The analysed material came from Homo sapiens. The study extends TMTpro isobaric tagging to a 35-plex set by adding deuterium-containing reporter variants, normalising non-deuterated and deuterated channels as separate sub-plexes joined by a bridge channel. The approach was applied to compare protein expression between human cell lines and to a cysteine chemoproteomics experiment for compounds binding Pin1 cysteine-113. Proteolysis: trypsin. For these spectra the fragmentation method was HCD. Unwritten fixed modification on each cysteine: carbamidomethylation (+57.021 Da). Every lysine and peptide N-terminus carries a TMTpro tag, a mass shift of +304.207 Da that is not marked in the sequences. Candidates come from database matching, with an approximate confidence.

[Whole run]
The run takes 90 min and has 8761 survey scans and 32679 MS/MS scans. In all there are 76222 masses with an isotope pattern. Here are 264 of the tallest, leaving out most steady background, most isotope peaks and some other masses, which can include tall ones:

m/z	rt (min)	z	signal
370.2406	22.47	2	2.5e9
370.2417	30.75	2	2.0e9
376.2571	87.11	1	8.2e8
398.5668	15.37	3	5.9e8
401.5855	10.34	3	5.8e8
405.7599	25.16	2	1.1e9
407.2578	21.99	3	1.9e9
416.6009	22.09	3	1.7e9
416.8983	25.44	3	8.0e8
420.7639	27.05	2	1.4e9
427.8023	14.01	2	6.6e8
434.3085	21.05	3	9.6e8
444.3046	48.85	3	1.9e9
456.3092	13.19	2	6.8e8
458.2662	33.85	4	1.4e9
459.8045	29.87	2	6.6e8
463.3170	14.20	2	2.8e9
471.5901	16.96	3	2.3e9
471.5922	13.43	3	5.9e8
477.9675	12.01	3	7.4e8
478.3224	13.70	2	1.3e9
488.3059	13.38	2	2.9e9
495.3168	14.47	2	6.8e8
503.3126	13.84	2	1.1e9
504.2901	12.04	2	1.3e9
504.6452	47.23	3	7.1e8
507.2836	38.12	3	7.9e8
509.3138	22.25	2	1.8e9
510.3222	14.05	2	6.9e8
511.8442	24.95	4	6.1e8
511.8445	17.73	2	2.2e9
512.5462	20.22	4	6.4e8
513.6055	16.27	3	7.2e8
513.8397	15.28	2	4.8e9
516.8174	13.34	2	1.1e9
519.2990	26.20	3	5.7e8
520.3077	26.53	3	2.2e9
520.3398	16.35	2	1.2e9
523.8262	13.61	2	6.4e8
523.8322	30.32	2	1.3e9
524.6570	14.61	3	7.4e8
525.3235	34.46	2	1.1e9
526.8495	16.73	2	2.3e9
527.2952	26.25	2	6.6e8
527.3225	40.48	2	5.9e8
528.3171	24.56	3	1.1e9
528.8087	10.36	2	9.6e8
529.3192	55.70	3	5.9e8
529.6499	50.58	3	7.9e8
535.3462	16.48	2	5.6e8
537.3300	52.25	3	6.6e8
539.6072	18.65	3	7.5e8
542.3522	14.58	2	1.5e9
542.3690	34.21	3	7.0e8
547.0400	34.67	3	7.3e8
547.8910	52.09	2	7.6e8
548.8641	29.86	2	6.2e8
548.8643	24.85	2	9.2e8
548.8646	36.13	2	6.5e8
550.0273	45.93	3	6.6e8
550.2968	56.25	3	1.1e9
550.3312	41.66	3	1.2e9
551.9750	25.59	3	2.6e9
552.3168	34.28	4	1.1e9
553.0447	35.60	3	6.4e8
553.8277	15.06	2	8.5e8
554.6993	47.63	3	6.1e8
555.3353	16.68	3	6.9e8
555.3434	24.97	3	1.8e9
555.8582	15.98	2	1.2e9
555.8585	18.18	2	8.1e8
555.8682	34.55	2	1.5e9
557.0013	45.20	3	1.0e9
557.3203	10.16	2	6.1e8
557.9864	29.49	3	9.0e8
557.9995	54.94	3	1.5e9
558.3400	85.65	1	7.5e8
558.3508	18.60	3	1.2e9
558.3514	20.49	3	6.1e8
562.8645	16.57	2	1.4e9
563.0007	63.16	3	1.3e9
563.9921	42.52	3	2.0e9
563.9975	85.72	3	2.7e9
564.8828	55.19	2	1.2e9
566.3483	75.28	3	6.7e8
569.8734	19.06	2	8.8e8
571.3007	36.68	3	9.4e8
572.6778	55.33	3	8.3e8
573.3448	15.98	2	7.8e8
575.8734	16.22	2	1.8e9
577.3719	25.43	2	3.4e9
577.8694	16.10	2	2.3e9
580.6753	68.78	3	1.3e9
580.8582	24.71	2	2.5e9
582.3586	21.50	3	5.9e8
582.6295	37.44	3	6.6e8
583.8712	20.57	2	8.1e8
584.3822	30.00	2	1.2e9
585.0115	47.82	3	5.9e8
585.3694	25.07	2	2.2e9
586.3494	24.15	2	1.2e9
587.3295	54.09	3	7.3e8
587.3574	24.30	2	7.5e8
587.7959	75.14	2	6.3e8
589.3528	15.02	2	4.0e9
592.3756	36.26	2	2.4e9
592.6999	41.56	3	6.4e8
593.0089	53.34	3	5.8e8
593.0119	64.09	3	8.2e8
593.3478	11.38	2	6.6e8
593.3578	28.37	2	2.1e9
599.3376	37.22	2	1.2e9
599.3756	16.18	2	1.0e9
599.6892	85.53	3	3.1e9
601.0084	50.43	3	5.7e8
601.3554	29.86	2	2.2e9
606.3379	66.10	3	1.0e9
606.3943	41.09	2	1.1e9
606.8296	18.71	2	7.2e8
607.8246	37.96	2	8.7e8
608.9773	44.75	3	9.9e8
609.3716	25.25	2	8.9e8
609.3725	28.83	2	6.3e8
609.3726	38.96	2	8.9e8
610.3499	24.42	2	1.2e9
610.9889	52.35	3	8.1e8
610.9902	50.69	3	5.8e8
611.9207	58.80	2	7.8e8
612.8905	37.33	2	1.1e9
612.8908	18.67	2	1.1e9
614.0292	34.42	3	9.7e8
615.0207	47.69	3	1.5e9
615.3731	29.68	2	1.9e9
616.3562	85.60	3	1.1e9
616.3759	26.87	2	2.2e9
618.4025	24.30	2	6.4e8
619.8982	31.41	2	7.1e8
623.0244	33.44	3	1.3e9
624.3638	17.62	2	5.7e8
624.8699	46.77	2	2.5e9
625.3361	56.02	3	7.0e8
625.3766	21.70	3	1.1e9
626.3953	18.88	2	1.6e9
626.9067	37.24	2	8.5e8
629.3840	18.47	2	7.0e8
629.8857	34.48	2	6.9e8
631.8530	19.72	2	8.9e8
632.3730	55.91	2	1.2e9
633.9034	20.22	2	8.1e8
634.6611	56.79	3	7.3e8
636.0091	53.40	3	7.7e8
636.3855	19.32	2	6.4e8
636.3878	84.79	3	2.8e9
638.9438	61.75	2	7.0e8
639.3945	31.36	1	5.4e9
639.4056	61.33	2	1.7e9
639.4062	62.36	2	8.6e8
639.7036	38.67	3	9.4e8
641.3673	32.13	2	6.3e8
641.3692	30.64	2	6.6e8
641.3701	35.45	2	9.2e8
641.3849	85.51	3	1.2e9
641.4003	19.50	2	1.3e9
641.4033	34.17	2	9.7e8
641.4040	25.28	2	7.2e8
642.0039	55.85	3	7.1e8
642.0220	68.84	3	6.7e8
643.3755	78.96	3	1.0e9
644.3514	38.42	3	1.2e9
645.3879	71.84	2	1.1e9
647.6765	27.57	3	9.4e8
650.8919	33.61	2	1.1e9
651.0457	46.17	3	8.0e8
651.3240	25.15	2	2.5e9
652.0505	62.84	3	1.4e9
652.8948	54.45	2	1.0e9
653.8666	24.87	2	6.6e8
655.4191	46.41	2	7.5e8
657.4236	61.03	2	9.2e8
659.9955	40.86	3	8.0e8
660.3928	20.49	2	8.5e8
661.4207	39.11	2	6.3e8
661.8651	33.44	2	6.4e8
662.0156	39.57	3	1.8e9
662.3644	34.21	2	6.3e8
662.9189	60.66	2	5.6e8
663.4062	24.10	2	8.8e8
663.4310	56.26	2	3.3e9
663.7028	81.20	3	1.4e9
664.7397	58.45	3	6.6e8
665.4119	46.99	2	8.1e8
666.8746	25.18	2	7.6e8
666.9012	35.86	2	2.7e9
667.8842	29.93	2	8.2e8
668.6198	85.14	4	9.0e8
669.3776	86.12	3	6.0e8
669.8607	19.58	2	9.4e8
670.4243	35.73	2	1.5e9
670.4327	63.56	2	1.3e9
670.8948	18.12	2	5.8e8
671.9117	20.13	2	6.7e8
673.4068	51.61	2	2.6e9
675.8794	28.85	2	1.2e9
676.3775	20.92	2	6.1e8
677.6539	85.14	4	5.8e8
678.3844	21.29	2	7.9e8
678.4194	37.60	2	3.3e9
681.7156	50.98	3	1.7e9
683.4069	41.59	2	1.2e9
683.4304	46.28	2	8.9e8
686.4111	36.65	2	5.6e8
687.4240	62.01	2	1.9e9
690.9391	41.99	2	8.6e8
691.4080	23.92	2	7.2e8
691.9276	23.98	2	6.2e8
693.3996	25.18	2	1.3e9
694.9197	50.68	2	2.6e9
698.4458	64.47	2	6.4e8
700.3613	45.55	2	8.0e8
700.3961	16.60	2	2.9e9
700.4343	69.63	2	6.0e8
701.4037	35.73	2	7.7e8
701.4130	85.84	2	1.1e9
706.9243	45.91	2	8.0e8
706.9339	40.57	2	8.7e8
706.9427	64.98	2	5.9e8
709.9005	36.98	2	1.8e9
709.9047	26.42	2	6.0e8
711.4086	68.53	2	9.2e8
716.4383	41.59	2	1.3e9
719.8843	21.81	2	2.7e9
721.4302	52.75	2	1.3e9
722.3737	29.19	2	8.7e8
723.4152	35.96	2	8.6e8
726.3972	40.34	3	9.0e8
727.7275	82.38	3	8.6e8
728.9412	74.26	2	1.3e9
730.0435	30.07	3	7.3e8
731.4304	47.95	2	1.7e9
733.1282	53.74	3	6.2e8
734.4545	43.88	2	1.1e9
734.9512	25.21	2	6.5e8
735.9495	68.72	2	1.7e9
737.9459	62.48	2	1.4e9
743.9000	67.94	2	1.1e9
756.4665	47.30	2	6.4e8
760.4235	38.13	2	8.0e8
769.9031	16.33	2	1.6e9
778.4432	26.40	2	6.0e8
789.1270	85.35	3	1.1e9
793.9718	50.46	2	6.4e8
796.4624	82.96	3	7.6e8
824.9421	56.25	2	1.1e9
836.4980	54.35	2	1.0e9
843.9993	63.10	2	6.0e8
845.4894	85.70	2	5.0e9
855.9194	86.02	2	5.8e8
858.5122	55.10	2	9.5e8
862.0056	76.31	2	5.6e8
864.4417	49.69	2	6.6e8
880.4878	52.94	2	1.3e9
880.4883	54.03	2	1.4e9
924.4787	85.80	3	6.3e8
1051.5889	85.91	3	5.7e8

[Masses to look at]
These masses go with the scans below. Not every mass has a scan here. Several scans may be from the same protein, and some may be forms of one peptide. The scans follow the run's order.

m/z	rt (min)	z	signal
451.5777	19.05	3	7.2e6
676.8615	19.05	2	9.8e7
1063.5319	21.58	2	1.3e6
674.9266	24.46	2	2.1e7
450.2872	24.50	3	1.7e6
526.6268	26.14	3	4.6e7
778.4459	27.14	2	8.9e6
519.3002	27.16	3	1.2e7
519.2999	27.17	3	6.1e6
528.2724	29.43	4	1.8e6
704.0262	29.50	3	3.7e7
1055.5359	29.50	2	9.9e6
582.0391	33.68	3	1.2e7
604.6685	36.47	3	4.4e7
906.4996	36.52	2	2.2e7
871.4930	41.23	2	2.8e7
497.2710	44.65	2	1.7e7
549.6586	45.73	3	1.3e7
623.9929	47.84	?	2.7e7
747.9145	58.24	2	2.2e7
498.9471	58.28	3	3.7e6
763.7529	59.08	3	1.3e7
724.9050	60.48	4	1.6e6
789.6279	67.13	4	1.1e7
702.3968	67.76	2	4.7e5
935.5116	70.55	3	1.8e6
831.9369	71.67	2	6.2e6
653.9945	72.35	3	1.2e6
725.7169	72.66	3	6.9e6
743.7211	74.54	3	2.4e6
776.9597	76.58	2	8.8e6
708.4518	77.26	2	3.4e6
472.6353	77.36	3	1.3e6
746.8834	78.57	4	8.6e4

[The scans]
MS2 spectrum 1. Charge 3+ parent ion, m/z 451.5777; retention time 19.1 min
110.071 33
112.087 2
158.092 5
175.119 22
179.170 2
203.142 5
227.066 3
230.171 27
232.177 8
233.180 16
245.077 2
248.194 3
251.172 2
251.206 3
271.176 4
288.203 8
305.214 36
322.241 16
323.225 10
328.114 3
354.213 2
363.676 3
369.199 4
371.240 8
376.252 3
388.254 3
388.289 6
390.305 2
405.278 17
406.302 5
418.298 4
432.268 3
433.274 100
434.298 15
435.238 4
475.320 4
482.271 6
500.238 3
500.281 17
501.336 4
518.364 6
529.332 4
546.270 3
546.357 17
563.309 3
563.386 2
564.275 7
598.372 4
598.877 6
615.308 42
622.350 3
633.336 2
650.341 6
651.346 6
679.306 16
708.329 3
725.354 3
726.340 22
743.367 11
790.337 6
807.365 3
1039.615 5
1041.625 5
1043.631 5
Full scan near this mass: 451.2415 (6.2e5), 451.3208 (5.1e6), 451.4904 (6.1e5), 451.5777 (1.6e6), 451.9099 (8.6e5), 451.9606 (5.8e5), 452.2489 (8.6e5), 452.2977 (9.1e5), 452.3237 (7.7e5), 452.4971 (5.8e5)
Candidate: QLQDEM(ox)LR
ID confidence: high, 99%
Close rivals: none close
Source protein: Prelamin-A/C (LMNA, P02545)
Assignments: 175.119 [y1] | 288.203 [y2] | 435.238 [y3] | 564.275 [y4] | 679.306 [y5] | 807.365 [y6] | 433.274 [b1] | 546.357 [b2] | 158.092 [y1-NH3] | 271.176 [y2-NH3] | 371.240 [y3-CH4SO] | 500.281 [y4-CH4SO] | 546.270 [y4-H2O] | 615.308 [y5-CH4SO] | 743.367 [y6-CH4SO] | 790.337 [y6-NH3] | 529.332 [b2-NH3] | 405.278 [a1] | 518.364 [a2] | 112.087 [imm R-NH3] | 305.214 [whole tag]

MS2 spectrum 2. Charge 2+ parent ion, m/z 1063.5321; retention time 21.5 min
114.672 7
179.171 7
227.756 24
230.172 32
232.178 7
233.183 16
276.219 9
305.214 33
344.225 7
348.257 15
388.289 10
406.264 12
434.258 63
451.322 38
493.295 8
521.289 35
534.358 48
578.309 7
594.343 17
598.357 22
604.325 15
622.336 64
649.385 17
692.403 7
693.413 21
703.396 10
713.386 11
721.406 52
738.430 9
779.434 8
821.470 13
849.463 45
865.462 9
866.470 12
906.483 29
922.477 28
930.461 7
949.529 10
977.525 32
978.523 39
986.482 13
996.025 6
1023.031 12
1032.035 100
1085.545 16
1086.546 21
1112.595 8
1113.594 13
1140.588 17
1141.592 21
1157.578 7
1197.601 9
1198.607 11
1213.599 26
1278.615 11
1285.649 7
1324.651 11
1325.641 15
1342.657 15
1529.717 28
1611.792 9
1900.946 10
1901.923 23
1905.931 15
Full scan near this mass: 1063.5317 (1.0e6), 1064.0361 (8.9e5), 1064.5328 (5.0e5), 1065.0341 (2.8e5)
Candidate: ESTVQGAYGSEDM(ox)K
ID confidence: high, 99%
Close rivals: none close
Source protein: General transcription factor IIE subunit 1 (GTF2E1, P29083)
Assignments: 451.322 [y1] | 598.357 [y2] | 713.386 [y3] | 986.482 [y6] | 434.258 [b1] | 521.289 [b2] | 622.336 [b3] | 721.406 [b4] | 849.463 [b5] | 906.483 [b6] | 977.525 [b7] | 1140.588 [b8] | 1197.601 [b9] | 534.358 [y2-CH4SO] | 649.385 [y3-CH4SO] | 865.462 [y5-CH4SO] | 922.477 [y6-CH4SO] | 1085.545 [y7-CH4SO] | 1213.599 [y9-CH4SO] | 604.325 [b3-H2O] | 703.396 [b4-H2O] | 406.264 [a1] | 493.295 [a2] | 594.343 [a3] | 693.413 [a4] | 821.470 [a5] | 949.529 [a7] | 1112.595 [a8] | 305.214 [whole tag] | 978.523 [b7 iso1] | 1086.546 [y7-CH4SO iso1] | 1141.592 [b8 iso1] | 1198.607 [b9 iso1]

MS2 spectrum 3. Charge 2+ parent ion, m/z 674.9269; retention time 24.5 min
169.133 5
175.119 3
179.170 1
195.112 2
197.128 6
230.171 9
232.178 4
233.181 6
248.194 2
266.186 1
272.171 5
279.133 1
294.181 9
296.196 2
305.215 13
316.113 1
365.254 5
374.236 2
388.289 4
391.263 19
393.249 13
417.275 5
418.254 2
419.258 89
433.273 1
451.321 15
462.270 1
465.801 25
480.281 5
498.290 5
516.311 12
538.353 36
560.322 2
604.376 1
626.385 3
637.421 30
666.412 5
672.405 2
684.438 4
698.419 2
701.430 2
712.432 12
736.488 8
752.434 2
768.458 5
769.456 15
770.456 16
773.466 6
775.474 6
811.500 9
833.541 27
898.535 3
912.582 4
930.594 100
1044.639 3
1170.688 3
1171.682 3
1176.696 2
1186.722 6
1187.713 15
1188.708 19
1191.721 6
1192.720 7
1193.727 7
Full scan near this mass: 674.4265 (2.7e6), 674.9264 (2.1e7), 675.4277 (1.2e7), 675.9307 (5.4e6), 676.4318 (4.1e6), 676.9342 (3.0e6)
Candidate: NPPVVSK
ID confidence: high, 99%
Close rivals: none close
Source protein: Bifunctional epoxide hydrolase 2 (EPHX2, P34913)
Assignments: 451.321 [y1] | 538.353 [y2] | 637.421 [y3] | 736.488 [y4] | 833.541 [y5] | 417.275 [y5²⁺] | 930.594 [y6] | 465.801 [y6²⁺] | 419.258 [b1] | 516.311 [b2] | 712.432 [b4] | 811.500 [b5] | 898.535 [b6] | 912.582 [y6-H2O] | 391.263 [a1] | 684.438 [a4] | 666.412 [parent-NH3²⁺] | 169.133 [PV-CO internal] | 195.112 [PP internal] | 197.128 [PV internal] | 294.181 [PPV internal] | 296.196 [PVV internal] | 393.249 [PPVV internal] | 480.281 [PPVVS internal] | 305.215 [whole tag]

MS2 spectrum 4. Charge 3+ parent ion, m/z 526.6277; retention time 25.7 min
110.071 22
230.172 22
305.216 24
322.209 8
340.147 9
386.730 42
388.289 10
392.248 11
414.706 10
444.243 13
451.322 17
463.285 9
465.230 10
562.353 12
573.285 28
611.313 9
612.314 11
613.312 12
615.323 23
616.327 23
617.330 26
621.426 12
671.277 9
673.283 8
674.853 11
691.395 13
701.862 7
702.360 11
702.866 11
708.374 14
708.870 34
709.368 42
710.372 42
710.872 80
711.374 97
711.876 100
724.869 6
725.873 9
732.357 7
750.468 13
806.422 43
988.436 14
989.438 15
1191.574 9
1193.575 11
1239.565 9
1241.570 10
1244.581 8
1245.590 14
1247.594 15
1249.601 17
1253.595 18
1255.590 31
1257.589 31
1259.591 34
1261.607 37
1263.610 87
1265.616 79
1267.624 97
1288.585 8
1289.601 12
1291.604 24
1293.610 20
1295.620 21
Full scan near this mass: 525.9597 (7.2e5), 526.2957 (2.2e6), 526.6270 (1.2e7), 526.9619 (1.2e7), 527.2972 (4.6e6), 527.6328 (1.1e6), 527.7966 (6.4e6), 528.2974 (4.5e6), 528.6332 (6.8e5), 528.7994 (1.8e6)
Candidate: SAVEDEGLK with a sodium ion in place of a proton (+21.982 Da); the site is not settled
ID confidence: low, 40%
Close rivals: something else (low, 60%)
Source protein: Heat shock 70 kDa protein 1A (HSPA1A, P0DMV8), if the peptide is right
Assignments: 451.322 [y1] | 621.426 [y3] | 386.730 [y4²⁺] | 444.243 [y5²⁺] | 392.248 [b1] | 463.285 [b2] | 562.353 [b3] | 691.395 [b4] | 806.422 [b5] | 305.216 [whole tag]

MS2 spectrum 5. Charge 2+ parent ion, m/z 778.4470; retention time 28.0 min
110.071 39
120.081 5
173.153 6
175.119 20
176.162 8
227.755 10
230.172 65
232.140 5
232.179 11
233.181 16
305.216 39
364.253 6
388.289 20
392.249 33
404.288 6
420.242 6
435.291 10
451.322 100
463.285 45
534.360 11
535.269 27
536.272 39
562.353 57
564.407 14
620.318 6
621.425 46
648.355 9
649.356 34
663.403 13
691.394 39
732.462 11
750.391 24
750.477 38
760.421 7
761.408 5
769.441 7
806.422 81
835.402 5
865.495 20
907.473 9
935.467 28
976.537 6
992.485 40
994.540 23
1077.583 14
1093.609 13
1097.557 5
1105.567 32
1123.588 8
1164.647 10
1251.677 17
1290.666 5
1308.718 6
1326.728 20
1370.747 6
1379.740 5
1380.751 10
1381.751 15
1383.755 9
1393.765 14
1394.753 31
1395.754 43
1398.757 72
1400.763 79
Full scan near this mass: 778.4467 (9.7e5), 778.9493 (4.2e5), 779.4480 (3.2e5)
Candidate: SAVEDEGLK
ID confidence: high, 99%
Close rivals: none close
Source protein: Heat shock 70 kDa protein 1A (HSPA1A, P0DMV8)
Assignments: 451.322 [y1] | 564.407 [y2] | 621.425 [y3] | 750.477 [y4] | 865.495 [y5] | 994.540 [y6] | 1093.609 [y7] | 1164.647 [y8] | 392.249 [b1] | 463.285 [b2] | 562.353 [b3] | 691.394 [b4] | 806.422 [b5] | 935.467 [b6] | 992.485 [b7] | 1105.567 [b8] | 732.462 [y4-H2O] | 976.537 [y6-H2O] | 364.253 [a1] | 435.291 [a2] | 534.360 [a3] | 663.403 [a4] | 907.473 [a6] | 1077.583 [a8] | 769.441 [parent-H2O²⁺] | 305.216 [whole tag]

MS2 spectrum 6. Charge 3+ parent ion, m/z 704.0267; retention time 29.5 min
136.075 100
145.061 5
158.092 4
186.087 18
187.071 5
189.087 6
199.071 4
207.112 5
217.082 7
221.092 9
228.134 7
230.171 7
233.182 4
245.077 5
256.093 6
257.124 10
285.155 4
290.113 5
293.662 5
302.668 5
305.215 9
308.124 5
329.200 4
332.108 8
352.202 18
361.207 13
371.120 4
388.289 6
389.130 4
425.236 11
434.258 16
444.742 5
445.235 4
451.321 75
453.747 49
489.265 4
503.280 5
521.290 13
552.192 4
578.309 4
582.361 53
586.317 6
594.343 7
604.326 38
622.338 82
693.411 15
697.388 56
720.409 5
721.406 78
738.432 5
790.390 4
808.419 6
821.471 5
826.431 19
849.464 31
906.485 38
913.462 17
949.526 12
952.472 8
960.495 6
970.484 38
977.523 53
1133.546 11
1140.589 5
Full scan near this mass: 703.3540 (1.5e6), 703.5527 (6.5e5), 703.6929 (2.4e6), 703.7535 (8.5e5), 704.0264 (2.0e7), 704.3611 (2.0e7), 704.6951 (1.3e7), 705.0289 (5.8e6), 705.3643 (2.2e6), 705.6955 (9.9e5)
Against scan 2, this peptide measures about 15.99 Da lighter. Shared peaks include that scan's b2, b3, b4, b5, b6, b7, b8 and y1. Shifted by that mass: that scan's y2 to 582.361, y3 to 697.388, y6 to 970.484.
Candidate: ESTVQGAYGSEDMK
ID confidence: high, 99%
Close rivals: none close
Source protein: General transcription factor IIE subunit 1 (GTF2E1, P29083)
Assignments: 451.321 [y1] | 582.361 [y2] | 697.388 [y3] | 826.431 [y4] | 913.462 [y5] | 970.484 [y6] | 1133.546 [y7] | 434.258 [b1] | 521.290 [b2] | 622.338 [b3] | 721.406 [b4] | 849.464 [b5] | 906.485 [b6] | 977.523 [b7] | 1140.589 [b8] | 808.419 [y4-H2O] | 952.472 [y6-H2O] | 503.280 [b2-H2O] | 604.326 [b3-H2O] | 960.495 [b7-NH3] | 594.343 [a3] | 693.411 [a4] | 821.471 [a5] | 949.526 [a7] | 145.061 [GS internal] | 158.092 [QG-CO internal] | 186.087 [QG internal] | 189.087 [ST internal] | 199.071 [SE-H2O internal] | 217.082 [SE internal] | 221.092 [YG internal] | 228.134 [VQ internal] | 245.077 [ED internal] | 257.124 [QGA internal] | 285.155 [VQG internal] | 290.113 [YGS-H2O internal] | 308.124 [YGS internal] | 332.108 [SED internal] | 389.130 [GSED internal] | 136.075 [imm Y] | 305.215 [whole tag]

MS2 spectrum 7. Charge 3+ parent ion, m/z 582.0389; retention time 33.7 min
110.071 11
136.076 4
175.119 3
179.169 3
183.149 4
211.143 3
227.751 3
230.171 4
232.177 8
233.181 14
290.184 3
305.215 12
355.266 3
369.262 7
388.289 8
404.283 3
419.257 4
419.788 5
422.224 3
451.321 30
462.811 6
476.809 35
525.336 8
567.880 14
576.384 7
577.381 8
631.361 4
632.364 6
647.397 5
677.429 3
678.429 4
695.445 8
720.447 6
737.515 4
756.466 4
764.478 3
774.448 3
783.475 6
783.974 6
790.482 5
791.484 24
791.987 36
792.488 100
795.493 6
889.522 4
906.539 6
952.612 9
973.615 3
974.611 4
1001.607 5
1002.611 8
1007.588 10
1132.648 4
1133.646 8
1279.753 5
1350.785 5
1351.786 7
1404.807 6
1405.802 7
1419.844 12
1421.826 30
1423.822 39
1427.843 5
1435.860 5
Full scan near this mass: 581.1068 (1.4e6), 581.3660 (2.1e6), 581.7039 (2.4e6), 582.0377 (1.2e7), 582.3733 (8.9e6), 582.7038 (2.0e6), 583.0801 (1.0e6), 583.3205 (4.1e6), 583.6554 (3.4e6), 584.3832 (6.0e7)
Candidate: KTNPLMK
ID confidence: high, 99%
Close rivals: none close
Source protein: Cytochrome b (MT-CYB, P00156)
Assignments: 451.321 [y1] | 695.445 [y3] | 792.488 [y4] | 906.539 [y5] | 1007.588 [y6] | 737.515 [b1] | 369.262 [b1²⁺] | 419.788 [b2²⁺] | 952.612 [b3] | 476.809 [b3²⁺] | 525.336 [b4²⁺] | 647.397 [b6²⁺] | 678.429 [y3-NH3] | 889.522 [y5-NH3] | 305.215 [whole tag]

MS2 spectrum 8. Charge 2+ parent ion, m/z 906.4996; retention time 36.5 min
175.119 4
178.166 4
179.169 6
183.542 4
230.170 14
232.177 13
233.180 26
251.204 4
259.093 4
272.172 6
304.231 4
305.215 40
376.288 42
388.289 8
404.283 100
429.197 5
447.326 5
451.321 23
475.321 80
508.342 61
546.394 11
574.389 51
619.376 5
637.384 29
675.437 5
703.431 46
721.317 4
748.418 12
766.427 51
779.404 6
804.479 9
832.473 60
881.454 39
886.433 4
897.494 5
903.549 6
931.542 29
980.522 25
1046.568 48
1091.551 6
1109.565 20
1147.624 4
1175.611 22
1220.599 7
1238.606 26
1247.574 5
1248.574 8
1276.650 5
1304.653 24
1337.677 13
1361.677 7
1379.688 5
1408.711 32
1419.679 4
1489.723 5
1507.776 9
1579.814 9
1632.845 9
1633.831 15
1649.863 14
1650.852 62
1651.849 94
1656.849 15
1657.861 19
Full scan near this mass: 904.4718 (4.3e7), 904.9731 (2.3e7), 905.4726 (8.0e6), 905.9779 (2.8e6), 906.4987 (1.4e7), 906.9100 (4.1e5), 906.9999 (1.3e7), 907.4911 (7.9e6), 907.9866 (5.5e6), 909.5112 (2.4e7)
Candidate: VAVEEVDEEGK
ID confidence: high, 99%
Close rivals: none close
Source protein: Prelamin-A/C (LMNA, P02545)
Assignments: 451.321 [y1] | 508.342 [y2] | 637.384 [y3] | 766.427 [y4] | 881.454 [y5] | 980.522 [y6] | 1109.565 [y7] | 1238.606 [y8] | 1337.677 [y9] | 1408.711 [y10] | 404.283 [b1] | 475.321 [b2] | 574.389 [b3] | 703.431 [b4] | 832.473 [b5] | 931.542 [b6] | 1046.568 [b7] | 1175.611 [b8] | 1304.653 [b9] | 1361.677 [b10] | 619.376 [y3-H2O] | 748.418 [y4-H2O] | 1091.551 [y7-H2O] | 1220.599 [y8-H2O] | 376.288 [a1] | 447.326 [a2] | 546.394 [a3] | 675.437 [a4] | 804.479 [a5] | 903.549 [a6] | 1147.624 [a8] | 897.494 [parent-H2O²⁺] | 259.093 [EE internal] | 429.197 [AVEE internal] | 305.215 [whole tag]

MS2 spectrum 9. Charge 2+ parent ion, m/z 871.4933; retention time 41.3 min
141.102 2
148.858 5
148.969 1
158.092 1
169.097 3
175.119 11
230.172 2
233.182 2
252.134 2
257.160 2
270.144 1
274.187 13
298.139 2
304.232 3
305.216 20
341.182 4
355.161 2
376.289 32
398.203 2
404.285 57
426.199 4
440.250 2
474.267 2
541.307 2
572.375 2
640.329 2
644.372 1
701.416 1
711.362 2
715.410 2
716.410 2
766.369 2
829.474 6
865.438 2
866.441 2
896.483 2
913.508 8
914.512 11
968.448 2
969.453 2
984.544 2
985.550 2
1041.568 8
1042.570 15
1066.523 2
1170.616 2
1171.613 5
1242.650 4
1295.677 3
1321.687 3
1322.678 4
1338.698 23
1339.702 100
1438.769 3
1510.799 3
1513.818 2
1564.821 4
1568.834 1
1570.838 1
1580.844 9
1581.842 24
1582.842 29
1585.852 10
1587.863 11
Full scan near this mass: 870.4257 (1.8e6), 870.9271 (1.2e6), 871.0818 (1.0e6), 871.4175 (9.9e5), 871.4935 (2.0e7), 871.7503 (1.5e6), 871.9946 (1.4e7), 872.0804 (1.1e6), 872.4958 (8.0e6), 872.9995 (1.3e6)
Candidate: VPAEGAPTAAVAEVR
ID confidence: high, 99%
Close rivals: none close
Source protein: RNA polymerase II subunit A C-terminal domain phosphatase (CTDP1, Q9Y5B0)
Assignments: 175.119 [y1] | 274.187 [y2] | 474.267 [y4] | 644.372 [y6] | 715.410 [y7] | 913.508 [y9] | 984.544 [y10] | 1041.568 [y11] | 1170.616 [y12] | 1338.698 [y14] | 404.285 [b1] | 572.375 [b3] | 701.416 [b4] | 829.474 [b6] | 158.092 [y1-NH3] | 257.160 [y2-NH3] | 896.483 [y9-NH3] | 376.289 [a1] | 252.134 [APT-H2O internal] | 270.144 [APT internal] | 298.139 [PAE internal] | 341.182 [APTA internal] | 355.161 [PAEG internal] | 426.199 [PAEGA internal] | 440.250 [PTAAV internal] | 305.216 [whole tag]

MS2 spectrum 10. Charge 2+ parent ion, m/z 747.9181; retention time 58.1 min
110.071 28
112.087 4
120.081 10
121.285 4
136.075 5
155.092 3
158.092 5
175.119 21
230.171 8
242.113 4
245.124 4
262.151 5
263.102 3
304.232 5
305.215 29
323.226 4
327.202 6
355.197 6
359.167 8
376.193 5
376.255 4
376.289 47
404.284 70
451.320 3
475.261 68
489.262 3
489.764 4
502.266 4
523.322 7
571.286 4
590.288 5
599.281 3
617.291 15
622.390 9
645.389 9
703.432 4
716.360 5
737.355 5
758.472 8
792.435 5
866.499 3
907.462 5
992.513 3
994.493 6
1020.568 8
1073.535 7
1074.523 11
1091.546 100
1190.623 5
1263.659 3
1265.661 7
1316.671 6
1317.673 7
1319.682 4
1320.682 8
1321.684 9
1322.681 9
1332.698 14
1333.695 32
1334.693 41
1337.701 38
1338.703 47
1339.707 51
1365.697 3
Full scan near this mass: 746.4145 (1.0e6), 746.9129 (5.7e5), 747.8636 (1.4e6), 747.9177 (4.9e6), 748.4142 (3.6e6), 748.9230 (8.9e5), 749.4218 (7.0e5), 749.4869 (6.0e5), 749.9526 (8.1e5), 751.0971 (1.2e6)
Candidate: VPSGIFDVNSR
ID confidence: high, 99%
Close rivals: none close
Source protein: DENN domain-containing protein 4C (DENND4C, Q5VZ89)
Assignments: 175.119 [y1] | 262.151 [y2] | 376.193 [y3] | 475.261 [y4] | 590.288 [y5] | 737.355 [y6] | 907.462 [y8] | 994.493 [y9] | 1091.546 [y10] | 404.284 [b1] | 645.389 [b4] | 758.472 [b5] | 1020.568 [b7] | 158.092 [y1-NH3] | 245.124 [y2-NH3] | 359.167 [y3-NH3] | 1073.535 [y10-H2O] | 1074.523 [y10-NH3] | 376.289 [a1] | 242.113 [PSG internal] | 263.102 [FD internal] | 355.197 [PSGI internal] | 502.266 [PSGIF internal] | 617.291 [PSGIFD internal] | 112.087 [imm R-NH3] | 120.081 [imm F] | 305.215 [whole tag]

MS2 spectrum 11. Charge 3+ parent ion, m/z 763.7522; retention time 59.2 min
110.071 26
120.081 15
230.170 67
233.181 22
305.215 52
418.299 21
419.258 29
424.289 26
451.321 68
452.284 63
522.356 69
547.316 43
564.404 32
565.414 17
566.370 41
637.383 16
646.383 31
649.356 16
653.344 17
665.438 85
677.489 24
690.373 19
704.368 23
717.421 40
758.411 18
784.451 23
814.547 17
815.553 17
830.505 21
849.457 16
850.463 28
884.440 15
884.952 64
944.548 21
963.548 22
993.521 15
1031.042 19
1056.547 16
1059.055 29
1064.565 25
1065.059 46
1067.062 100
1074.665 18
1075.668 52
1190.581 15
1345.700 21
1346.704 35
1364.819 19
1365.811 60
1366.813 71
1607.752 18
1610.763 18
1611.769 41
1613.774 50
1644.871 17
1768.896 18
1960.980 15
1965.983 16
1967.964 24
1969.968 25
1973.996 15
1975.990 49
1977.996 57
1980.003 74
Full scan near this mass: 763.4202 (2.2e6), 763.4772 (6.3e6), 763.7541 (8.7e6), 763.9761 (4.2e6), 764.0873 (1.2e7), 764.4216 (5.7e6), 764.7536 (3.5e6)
Candidate: no confident match

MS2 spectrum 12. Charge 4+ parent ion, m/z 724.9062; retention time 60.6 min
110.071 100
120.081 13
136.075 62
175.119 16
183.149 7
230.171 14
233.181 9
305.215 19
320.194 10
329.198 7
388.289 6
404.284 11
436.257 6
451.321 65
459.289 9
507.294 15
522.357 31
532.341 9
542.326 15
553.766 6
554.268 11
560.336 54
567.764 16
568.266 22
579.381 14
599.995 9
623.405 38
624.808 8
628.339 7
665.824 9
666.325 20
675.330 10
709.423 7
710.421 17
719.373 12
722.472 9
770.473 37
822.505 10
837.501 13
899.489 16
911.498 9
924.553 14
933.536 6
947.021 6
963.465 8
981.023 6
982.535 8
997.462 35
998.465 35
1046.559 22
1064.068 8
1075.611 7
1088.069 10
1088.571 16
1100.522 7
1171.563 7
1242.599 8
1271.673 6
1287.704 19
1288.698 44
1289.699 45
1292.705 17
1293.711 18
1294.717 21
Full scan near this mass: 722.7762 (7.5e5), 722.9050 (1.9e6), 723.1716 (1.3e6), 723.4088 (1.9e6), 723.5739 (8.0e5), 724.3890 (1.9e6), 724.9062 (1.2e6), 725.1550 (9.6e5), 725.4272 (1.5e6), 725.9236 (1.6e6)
Candidate: PGTPLYAAHFRPGQYVDVTAK
ID confidence: high, 99%
Close rivals: none close
Source protein: Large ribosomal subunit protein uL3m (MRPL3, P09001)
Assignments: 451.321 [y1] | 522.357 [y2] | 623.405 [y3] | 722.472 [y4] | 837.501 [y5] | 911.498 [y13²⁺] | 947.021 [y14²⁺] | 982.535 [y15²⁺] | 1064.068 [y16²⁺] | 459.289 [b2] | 560.336 [b3] | 770.473 [b5] | 933.536 [b6] | 1075.611 [b8] | 899.489 [b14²⁺] | 599.995 [b14³⁺] | 981.023 [b15²⁺] | 1088.069 [b17²⁺] | 542.326 [b3-H2O] | 532.341 [a3] | 110.071 [imm H] | 120.081 [imm F] | 136.075 [imm Y] | 305.215 [whole tag] | 1088.571 [b17²⁺ iso1]

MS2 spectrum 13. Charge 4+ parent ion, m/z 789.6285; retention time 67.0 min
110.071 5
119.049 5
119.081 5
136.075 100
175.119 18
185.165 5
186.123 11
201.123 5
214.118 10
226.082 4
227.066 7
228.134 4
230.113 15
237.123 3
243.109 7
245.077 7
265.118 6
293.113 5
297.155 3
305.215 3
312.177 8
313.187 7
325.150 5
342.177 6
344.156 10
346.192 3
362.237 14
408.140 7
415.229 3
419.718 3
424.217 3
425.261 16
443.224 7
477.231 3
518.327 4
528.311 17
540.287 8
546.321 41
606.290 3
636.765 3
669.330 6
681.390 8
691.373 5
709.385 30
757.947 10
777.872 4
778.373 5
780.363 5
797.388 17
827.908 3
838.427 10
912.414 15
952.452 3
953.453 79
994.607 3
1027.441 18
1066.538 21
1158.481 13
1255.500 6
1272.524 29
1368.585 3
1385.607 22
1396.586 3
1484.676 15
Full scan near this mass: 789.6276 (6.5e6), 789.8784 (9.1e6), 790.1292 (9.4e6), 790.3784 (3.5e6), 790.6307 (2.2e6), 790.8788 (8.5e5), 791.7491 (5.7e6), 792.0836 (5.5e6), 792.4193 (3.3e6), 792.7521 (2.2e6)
Candidate: GPSYEDLYTQNVVINMDDQEDLHR
ID confidence: high, 99%
Close rivals: none close
Source protein: General transcription factor IIE subunit 1 (GTF2E1, P29083)
Assignments: 175.119 [y1] | 312.177 [y2] | 425.261 [y3] | 540.287 [y4] | 669.330 [y5] | 797.388 [y6] | 912.414 [y7] | 1027.441 [y8] | 1158.481 [y9] | 1272.524 [y10] | 636.765 [y10²⁺] | 1385.607 [y11] | 1484.676 [y12] | 362.237 [b1] | 546.321 [b3] | 709.385 [b4] | 838.427 [b5] | 953.453 [b6] | 1066.538 [b7] | 780.363 [y6-NH3] | 1255.500 [y10-NH3] | 1368.585 [y11-NH3] | 528.311 [b3-H2O] | 691.373 [b4-H2O] | 518.327 [a3] | 681.390 [a4] | 186.123 [NV-CO internal] | 214.118 [NV internal] | 227.066 [ED-H2O internal] | 228.134 [IN internal] | 230.113 [TQ internal] | 237.123 [YT-CO internal] | 243.109 [QN internal] | 245.077 [ED internal] | 265.118 [YT internal] | 293.113 [YE internal] | 313.187 [NVV internal] | 342.177 [QNV internal] | 344.156 [TQN internal] | 408.140 [YED internal] | 443.224 [TQNV internal] | 110.071 [imm H] | 136.075 [imm Y] | 305.215 [whole tag]

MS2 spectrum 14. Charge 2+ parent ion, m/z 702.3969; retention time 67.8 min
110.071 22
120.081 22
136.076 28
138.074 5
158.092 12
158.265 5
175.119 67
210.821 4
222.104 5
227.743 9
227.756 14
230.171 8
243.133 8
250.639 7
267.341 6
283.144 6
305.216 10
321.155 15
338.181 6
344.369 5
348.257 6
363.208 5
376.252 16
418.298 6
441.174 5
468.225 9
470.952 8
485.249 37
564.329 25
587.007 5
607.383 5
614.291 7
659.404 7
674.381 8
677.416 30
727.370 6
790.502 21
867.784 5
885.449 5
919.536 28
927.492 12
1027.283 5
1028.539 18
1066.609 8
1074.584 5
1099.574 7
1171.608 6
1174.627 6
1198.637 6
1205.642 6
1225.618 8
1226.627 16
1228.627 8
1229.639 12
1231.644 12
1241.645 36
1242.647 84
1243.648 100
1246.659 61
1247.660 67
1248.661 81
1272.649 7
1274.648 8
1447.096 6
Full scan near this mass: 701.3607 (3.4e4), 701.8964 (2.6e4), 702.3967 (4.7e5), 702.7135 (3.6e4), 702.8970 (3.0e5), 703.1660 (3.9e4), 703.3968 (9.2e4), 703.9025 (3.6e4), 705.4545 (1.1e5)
Candidate: ATSILEFYR
ID confidence: high, 99%
Close rivals: none close
Source protein: Large ribosomal subunit protein uL3m (MRPL3, P09001)
Assignments: 175.119 [y1] | 338.181 [y2] | 485.249 [y3] | 614.291 [y4] | 727.370 [y5] | 927.492 [y7] | 1028.539 [y8] | 376.252 [b1] | 564.329 [b3] | 677.416 [b4] | 790.502 [b5] | 919.536 [b6] | 1066.609 [b7] | 158.092 [y1-NH3] | 321.155 [y2-NH3] | 468.225 [y3-NH3] | 659.404 [b4-H2O] | 348.257 [a1] | 120.081 [imm F] | 136.076 [imm Y] | 305.216 [whole tag]

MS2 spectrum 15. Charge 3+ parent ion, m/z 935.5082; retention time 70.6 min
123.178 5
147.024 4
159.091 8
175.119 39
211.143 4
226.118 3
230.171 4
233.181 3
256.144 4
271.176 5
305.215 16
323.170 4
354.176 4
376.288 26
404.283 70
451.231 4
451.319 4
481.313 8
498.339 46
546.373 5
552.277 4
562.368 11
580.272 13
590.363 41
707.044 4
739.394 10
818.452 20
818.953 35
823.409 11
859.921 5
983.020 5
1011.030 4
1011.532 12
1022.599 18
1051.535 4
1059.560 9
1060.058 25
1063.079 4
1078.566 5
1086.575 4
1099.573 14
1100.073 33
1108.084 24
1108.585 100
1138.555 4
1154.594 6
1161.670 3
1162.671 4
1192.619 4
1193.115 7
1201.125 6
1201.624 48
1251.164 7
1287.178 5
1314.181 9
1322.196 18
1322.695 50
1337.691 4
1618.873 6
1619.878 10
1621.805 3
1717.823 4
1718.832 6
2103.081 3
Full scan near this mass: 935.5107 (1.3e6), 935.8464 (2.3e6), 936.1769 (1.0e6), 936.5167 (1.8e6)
Candidate: VWPPGAQEPCTVRPAQVEPLLR
ID confidence: fairly high, 90%
Close rivals: none close
Source protein: Nicotinate phosphoribosyltransferase (NAPRT, Q6XQN6)
Assignments: 175.119 [y1] | 498.339 [y4] | 1022.599 [y9] | 818.452 [y14²⁺] | 1011.030 [y18²⁺] | 1059.560 [y19²⁺] | 1108.084 [y20²⁺] | 1201.125 [y21²⁺] | 404.283 [b1] | 590.363 [b2] | 271.176 [y2-NH3] | 481.313 [y4-NH3] | 1161.670 [y10-NH3] | 1618.873 [y14-NH3] | 1099.573 [y20-NH3²⁺] | 1192.619 [y21-NH3²⁺] | 376.288 [a1] | 562.368 [a2] | 211.143 [PL internal] | 226.118 [PGA internal] | 323.170 [PPGA internal] | 354.176 [PGAQ internal] | 451.231 [PPGAQ internal] | 580.272 [PPGAQE internal] | 159.091 [imm W] | 305.215 [whole tag] | 818.953 [y14²⁺ iso1] | 1100.073 [y20-NH3²⁺ iso1] | 1162.671 [y10-NH3 iso1] | 1193.115 [y21-NH3²⁺ iso1] | 1619.878 [y14-NH3 iso1]

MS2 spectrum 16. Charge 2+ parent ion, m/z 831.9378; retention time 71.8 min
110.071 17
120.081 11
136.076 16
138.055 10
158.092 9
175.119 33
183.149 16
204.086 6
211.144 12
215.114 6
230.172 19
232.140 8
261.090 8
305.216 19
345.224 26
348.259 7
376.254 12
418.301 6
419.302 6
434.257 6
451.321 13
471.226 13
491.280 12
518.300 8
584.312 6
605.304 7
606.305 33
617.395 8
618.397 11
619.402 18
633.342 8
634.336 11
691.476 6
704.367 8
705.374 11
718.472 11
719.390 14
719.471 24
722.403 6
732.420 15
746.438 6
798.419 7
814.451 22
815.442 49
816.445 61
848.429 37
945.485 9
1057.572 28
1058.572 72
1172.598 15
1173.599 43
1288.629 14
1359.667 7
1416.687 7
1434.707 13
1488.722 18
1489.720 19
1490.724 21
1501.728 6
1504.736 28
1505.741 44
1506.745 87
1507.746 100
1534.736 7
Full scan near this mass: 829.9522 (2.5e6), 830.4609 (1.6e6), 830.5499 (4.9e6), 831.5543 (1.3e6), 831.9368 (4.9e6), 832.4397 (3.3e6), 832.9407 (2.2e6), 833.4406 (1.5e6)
Candidate: ADDLEPIMELGR
ID confidence: high, 99%
Close rivals: none close
Source protein: Dual specificity mitogen-activated protein kinase kinase 6 (MAP2K6, P52564)
Assignments: 175.119 [y1] | 232.140 [y2] | 345.224 [y3] | 605.304 [y5] | 815.442 [y7] | 1057.572 [y9] | 1172.598 [y10] | 376.254 [b1] | 491.280 [b2] | 606.305 [b3] | 719.390 [b4] | 848.429 [b5] | 945.485 [b6] | 1058.572 [b7] | 158.092 [y1-NH3] | 215.114 [y2-NH3] | 798.419 [y7-NH3] | 348.259 [a1] | 471.226 [EPIM internal] | 584.312 [PIMEL internal] | 305.216 [whole tag]

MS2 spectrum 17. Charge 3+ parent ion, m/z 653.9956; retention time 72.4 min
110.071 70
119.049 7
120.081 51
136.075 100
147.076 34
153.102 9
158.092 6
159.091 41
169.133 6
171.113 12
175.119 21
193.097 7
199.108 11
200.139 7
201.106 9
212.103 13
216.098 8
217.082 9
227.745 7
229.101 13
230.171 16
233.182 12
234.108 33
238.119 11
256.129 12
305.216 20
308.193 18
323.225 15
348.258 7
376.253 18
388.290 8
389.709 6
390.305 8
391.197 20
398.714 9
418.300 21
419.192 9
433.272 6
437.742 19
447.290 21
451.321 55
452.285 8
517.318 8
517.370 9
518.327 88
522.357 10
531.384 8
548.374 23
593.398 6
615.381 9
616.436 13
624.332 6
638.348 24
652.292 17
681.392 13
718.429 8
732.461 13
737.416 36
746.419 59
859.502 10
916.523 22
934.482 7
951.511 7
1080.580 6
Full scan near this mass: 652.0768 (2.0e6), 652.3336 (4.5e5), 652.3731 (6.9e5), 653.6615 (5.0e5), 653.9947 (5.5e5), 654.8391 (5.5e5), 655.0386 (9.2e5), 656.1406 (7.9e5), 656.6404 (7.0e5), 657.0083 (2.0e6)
Candidate: unidentified

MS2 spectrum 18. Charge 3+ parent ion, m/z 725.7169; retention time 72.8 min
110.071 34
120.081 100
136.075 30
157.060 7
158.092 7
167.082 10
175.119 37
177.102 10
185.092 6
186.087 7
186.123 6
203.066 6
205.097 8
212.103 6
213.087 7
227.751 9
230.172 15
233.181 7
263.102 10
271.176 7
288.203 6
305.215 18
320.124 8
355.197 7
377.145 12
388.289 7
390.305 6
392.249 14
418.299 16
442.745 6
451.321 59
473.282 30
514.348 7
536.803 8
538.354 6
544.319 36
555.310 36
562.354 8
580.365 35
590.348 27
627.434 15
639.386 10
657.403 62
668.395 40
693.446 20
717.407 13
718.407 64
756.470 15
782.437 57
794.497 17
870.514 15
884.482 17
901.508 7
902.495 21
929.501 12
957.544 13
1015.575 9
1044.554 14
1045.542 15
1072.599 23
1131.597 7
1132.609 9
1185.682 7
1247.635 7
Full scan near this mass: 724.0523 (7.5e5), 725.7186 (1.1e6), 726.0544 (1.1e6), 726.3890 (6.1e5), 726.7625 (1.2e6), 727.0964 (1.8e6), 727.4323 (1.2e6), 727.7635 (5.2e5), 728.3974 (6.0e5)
Candidate: SYLGGFDSSSNVLAGQLR
ID confidence: high, 99%
Close rivals: none close
Source protein: Nicotinate phosphoribosyltransferase (NAPRT, Q6XQN6)
Assignments: 175.119 [y1] | 288.203 [y2] | 473.282 [y4] | 544.319 [y5] | 657.403 [y6] | 756.470 [y7] | 870.514 [y8] | 957.544 [y9] | 1131.597 [y11] | 392.249 [b1] | 555.310 [b2] | 668.395 [b3] | 782.437 [b5] | 929.501 [b6] | 158.092 [y1-NH3] | 271.176 [y2-NH3] | 901.508 [a6] | 177.102 [GF-CO internal] | 186.087 [GQ internal] | 203.066 [DS internal] | 205.097 [GF internal] | 263.102 [FD internal] | 320.124 [GFD internal] | 377.145 [GGFD internal] | 120.081 [imm F] | 136.075 [imm Y] | 305.215 [whole tag] | 1132.609 [y11 iso1]

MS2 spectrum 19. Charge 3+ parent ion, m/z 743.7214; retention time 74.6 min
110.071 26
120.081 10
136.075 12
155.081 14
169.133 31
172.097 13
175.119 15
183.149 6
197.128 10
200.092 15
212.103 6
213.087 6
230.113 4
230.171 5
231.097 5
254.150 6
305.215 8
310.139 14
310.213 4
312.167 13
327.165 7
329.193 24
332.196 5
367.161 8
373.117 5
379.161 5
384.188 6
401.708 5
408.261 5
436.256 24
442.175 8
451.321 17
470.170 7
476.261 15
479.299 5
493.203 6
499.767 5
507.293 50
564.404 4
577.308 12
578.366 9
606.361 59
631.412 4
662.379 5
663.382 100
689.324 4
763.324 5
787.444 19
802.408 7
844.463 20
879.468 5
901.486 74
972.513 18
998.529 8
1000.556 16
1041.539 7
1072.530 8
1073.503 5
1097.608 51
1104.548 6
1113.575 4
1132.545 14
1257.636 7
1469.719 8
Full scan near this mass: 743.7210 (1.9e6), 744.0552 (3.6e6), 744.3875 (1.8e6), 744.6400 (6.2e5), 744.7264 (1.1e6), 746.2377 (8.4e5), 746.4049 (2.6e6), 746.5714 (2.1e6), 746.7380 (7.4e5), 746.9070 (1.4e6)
Candidate: MAVGPPDCPVGGPLTFPGR
ID confidence: high, 99%
Close rivals: none close
Source protein: INO80 complex subunit E (INO80E, Q8NBZ0)
Assignments: 175.119 [y1] | 329.193 [y3] | 476.261 [y4] | 577.308 [y5] | 787.444 [y7] | 844.463 [y8] | 901.486 [y9] | 1000.556 [y10] | 1097.608 [y11] | 1257.636 [y12] | 1469.719 [y14] | 436.256 [b1] | 507.293 [b2] | 606.361 [b3] | 663.382 [b4] | 972.513 [b7] | 1132.545 [b8] | 312.167 [y3-NH3] | 408.261 [a1] | 479.299 [a2] | 578.366 [a3] | 1104.548 [a8] | 155.081 [GP internal] | 169.133 [PV-CO internal] | 197.128 [PV internal] | 212.103 [GGP internal] | 213.087 [PD internal] | 254.150 [VGP internal] | 310.139 [PPD internal] | 367.161 [GPPD internal] | 373.117 [PDC internal] | 470.170 [PPDC internal] | 120.081 [imm F] | 305.215 [whole tag]

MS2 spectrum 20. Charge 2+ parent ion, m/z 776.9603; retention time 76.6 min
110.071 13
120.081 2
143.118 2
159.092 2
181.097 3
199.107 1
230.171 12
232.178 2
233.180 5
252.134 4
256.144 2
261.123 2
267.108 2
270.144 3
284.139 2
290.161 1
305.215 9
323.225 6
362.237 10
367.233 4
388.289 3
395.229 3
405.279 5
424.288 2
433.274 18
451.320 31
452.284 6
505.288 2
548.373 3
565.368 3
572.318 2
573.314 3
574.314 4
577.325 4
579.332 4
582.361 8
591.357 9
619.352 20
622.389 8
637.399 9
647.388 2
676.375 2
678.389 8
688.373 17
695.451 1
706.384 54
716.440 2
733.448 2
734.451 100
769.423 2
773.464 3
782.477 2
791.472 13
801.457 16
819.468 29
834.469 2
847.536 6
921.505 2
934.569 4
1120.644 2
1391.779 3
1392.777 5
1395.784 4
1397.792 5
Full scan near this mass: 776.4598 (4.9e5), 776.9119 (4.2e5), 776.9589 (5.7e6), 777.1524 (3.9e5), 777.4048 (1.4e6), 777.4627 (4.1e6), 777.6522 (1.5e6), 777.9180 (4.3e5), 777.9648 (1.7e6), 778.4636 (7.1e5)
Candidate: GAWSIPWK
ID confidence: high, 99%
Close rivals: none close
Source protein: Peptidyl-prolyl cis-trans isomerase FKBP8 (FKBP8, Q14318)
Assignments: 451.320 [y1] | 637.399 [y2] | 734.451 [y3] | 847.536 [y4] | 934.569 [y5] | 1120.644 [y6] | 362.237 [b1] | 433.274 [b2] | 619.352 [b3] | 706.384 [b4] | 819.468 [b5] | 716.440 [y3-H2O] | 688.373 [b4-H2O] | 801.457 [b5-H2O] | 405.279 [a2] | 591.357 [a3] | 678.389 [a4] | 791.472 [a5] | 256.144 [PW-CO internal] | 284.139 [PW internal] | 159.092 [imm W] | 305.215 [whole tag]

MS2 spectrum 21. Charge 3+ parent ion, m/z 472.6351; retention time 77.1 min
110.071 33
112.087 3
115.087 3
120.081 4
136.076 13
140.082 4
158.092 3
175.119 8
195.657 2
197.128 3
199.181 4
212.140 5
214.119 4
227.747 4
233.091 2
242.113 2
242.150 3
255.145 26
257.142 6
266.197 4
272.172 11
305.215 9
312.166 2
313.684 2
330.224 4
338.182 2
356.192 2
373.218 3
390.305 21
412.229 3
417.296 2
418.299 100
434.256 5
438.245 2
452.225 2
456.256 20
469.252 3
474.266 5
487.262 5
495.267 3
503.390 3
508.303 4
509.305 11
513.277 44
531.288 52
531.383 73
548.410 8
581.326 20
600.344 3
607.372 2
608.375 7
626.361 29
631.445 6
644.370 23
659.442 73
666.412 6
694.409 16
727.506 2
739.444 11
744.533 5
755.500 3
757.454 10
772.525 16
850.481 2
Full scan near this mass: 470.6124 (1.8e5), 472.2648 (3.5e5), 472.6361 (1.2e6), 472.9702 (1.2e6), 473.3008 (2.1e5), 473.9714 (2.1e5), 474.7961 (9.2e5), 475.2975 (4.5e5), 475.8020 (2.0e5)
Candidate: IIQLLGTTPR
ID confidence: high, 99%
Close rivals: none close
Source protein: Focadhesin (FOCAD, Q5VW36)
Assignments: 175.119 [y1] | 272.172 [y2] | 373.218 [y3] | 474.266 [y4] | 531.288 [y5] | 644.370 [y6] | 757.454 [y7] | 418.299 [b1] | 531.383 [b2] | 659.442 [b3] | 772.525 [b4] | 158.092 [y1-NH3] | 255.145 [y2-NH3] | 356.192 [y3-NH3] | 456.256 [y4-H2O] | 513.277 [y5-H2O] | 257.142 [y5-H2O²⁺] | 626.361 [y6-H2O] | 313.684 [y6-H2O²⁺] | 739.444 [y7-H2O] | 434.256 [y8-H2O²⁺] | 755.500 [b4-NH3] | 390.305 [a1] | 503.390 [a2] | 631.445 [a3] | 744.533 [a4] | 242.150 [IQ internal] | 112.087 [imm R-NH3] | 305.215 [whole tag]

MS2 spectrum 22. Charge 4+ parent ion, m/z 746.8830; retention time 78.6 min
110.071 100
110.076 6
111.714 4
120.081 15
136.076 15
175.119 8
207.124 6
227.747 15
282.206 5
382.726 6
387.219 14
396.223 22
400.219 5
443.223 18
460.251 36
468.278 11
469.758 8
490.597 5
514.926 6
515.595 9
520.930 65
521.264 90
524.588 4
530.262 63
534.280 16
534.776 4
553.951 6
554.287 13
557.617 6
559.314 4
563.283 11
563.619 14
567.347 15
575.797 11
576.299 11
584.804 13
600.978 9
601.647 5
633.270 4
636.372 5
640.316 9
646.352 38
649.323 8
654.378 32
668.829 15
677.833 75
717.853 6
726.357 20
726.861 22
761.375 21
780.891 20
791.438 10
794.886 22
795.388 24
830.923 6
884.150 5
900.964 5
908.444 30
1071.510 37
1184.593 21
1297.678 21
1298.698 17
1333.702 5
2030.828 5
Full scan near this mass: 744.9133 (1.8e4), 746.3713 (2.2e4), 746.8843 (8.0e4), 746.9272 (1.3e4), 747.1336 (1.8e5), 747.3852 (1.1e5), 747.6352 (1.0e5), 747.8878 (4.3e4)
Candidate: YVSHFETEGPHVLLYFDSVPTSR
ID confidence: high, 99%
Close rivals: none close
Source protein: Complement C4-A (C4A, P0C0L4) (or a close relative)
Assignments: 175.119 [y1] | 460.251 [y4] | 559.314 [y5] | 646.352 [y6] | 761.375 [y7] | 908.444 [y8] | 1071.510 [y9] | 1184.593 [y10] | 1297.678 [y11] | 468.278 [b1] | 567.347 [b2] | 654.378 [b3] | 791.438 [b4] | 396.223 [b4²⁺] | 469.758 [b5²⁺] | 534.280 [b6²⁺] | 584.804 [b7²⁺] | 649.323 [b8²⁺] | 677.833 [b9²⁺] | 726.357 [b10²⁺] | 794.886 [b11²⁺] | 530.262 [b11³⁺] | 563.283 [b12³⁺] | 900.964 [b13²⁺] | 600.978 [b13³⁺] | 443.223 [y4-NH3] | 636.372 [b3-H2O] | 387.219 [b4-H2O²⁺] | 575.797 [b7-H2O²⁺] | 640.316 [b8-H2O²⁺] | 668.829 [b9-H2O²⁺] | 110.071 [imm H] | 120.081 [imm F] | 136.076 [imm Y] | 563.619 [b12³⁺ iso1] | 576.299 [b7-H2O²⁺ iso1] | 726.861 [b10²⁺ iso1] | 795.388 [b11²⁺ iso1]

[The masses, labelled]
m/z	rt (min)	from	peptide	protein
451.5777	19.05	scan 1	QLQDEM(ox)LR	LMNA
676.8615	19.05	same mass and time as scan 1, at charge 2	QLQDEM(ox)LR	LMNA
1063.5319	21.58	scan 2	ESTVQGAYGSEDM(ox)K	GTF2E1
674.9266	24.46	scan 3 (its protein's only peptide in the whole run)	NPPVVSK	EPHX2 (rests on one peptide)
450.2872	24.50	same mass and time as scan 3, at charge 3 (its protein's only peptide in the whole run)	NPPVVSK	EPHX2 (rests on one peptide)
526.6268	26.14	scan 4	SAVEDEGLK, carrying a sodium ion in place of a proton (+21.982 Da) at an undetermined site (only a guess)	HSPA1A, if the peptide is right
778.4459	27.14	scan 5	SAVEDEGLK	HSPA1A
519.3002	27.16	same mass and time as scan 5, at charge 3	SAVEDEGLK	HSPA1A
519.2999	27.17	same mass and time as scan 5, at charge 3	SAVEDEGLK	HSPA1A
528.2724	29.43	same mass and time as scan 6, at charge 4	ESTVQGAYGSEDMK	GTF2E1
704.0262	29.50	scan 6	ESTVQGAYGSEDMK	GTF2E1
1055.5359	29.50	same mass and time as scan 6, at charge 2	ESTVQGAYGSEDMK	GTF2E1
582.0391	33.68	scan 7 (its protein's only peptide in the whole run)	KTNPLMK	MT-CYB (rests on one peptide)
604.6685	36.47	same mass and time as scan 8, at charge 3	VAVEEVDEEGK	LMNA
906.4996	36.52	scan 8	VAVEEVDEEGK	LMNA
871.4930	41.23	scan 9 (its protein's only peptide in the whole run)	VPAEGAPTAAVAEVR	CTDP1 (rests on one peptide)
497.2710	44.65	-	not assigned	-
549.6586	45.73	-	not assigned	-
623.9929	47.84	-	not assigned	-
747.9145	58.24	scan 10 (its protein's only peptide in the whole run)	VPSGIFDVNSR	DENND4C (rests on one peptide)
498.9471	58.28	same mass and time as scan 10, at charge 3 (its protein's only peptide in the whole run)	VPSGIFDVNSR	DENND4C (rests on one peptide)
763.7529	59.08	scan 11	not assigned	-
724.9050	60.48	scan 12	PGTPLYAAHFRPGQYVDVTAK	MRPL3
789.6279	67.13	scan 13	GPSYEDLYTQNVVINMDDQEDLHR	GTF2E1
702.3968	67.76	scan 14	ATSILEFYR	MRPL3
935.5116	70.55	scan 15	VWPPGAQEPCTVRPAQVEPLLR	NAPRT
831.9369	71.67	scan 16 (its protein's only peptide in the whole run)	ADDLEPIMELGR	MAP2K6 (rests on one peptide)
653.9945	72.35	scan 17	not assigned	-
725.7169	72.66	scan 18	SYLGGFDSSSNVLAGQLR	NAPRT
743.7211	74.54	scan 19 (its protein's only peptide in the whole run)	MAVGPPDCPVGGPLTFPGR	INO80E (rests on one peptide)
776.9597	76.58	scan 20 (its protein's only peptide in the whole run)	GAWSIPWK	FKBP8 (rests on one peptide)
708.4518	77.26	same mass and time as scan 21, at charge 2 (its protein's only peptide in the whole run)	IIQLLGTTPR	FOCAD (rests on one peptide)
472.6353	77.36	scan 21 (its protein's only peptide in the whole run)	IIQLLGTTPR	FOCAD (rests on one peptide)
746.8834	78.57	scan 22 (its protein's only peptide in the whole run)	YVSHFETEGPHVLLYFDSVPTSR	C4A (or a close relative) (rests on one peptide)

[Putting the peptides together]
- Scans 1 and 8: 2 peptides of Prelamin-A/C (LMNA, P02545). These scans cover residues 182-189 and 440-450 of its 664 residues.
- Scans 2, 6 and 13: 2 peptides of General transcription factor IIE subunit 1 (GTF2E1, P29083). These scans cover residues 243-266 and 283-296 of its 439 residues.
- Scans 12 and 14: 2 peptides of Large ribosomal subunit protein uL3m (MRPL3, P09001). These scans cover residues 158-166 and 189-209 of its 348 residues.
- Scans 15 and 18: 2 peptides of Nicotinate phosphoribosyltransferase (NAPRT, Q6XQN6). These scans cover residues 186-203 and 454-475 of its 538 residues.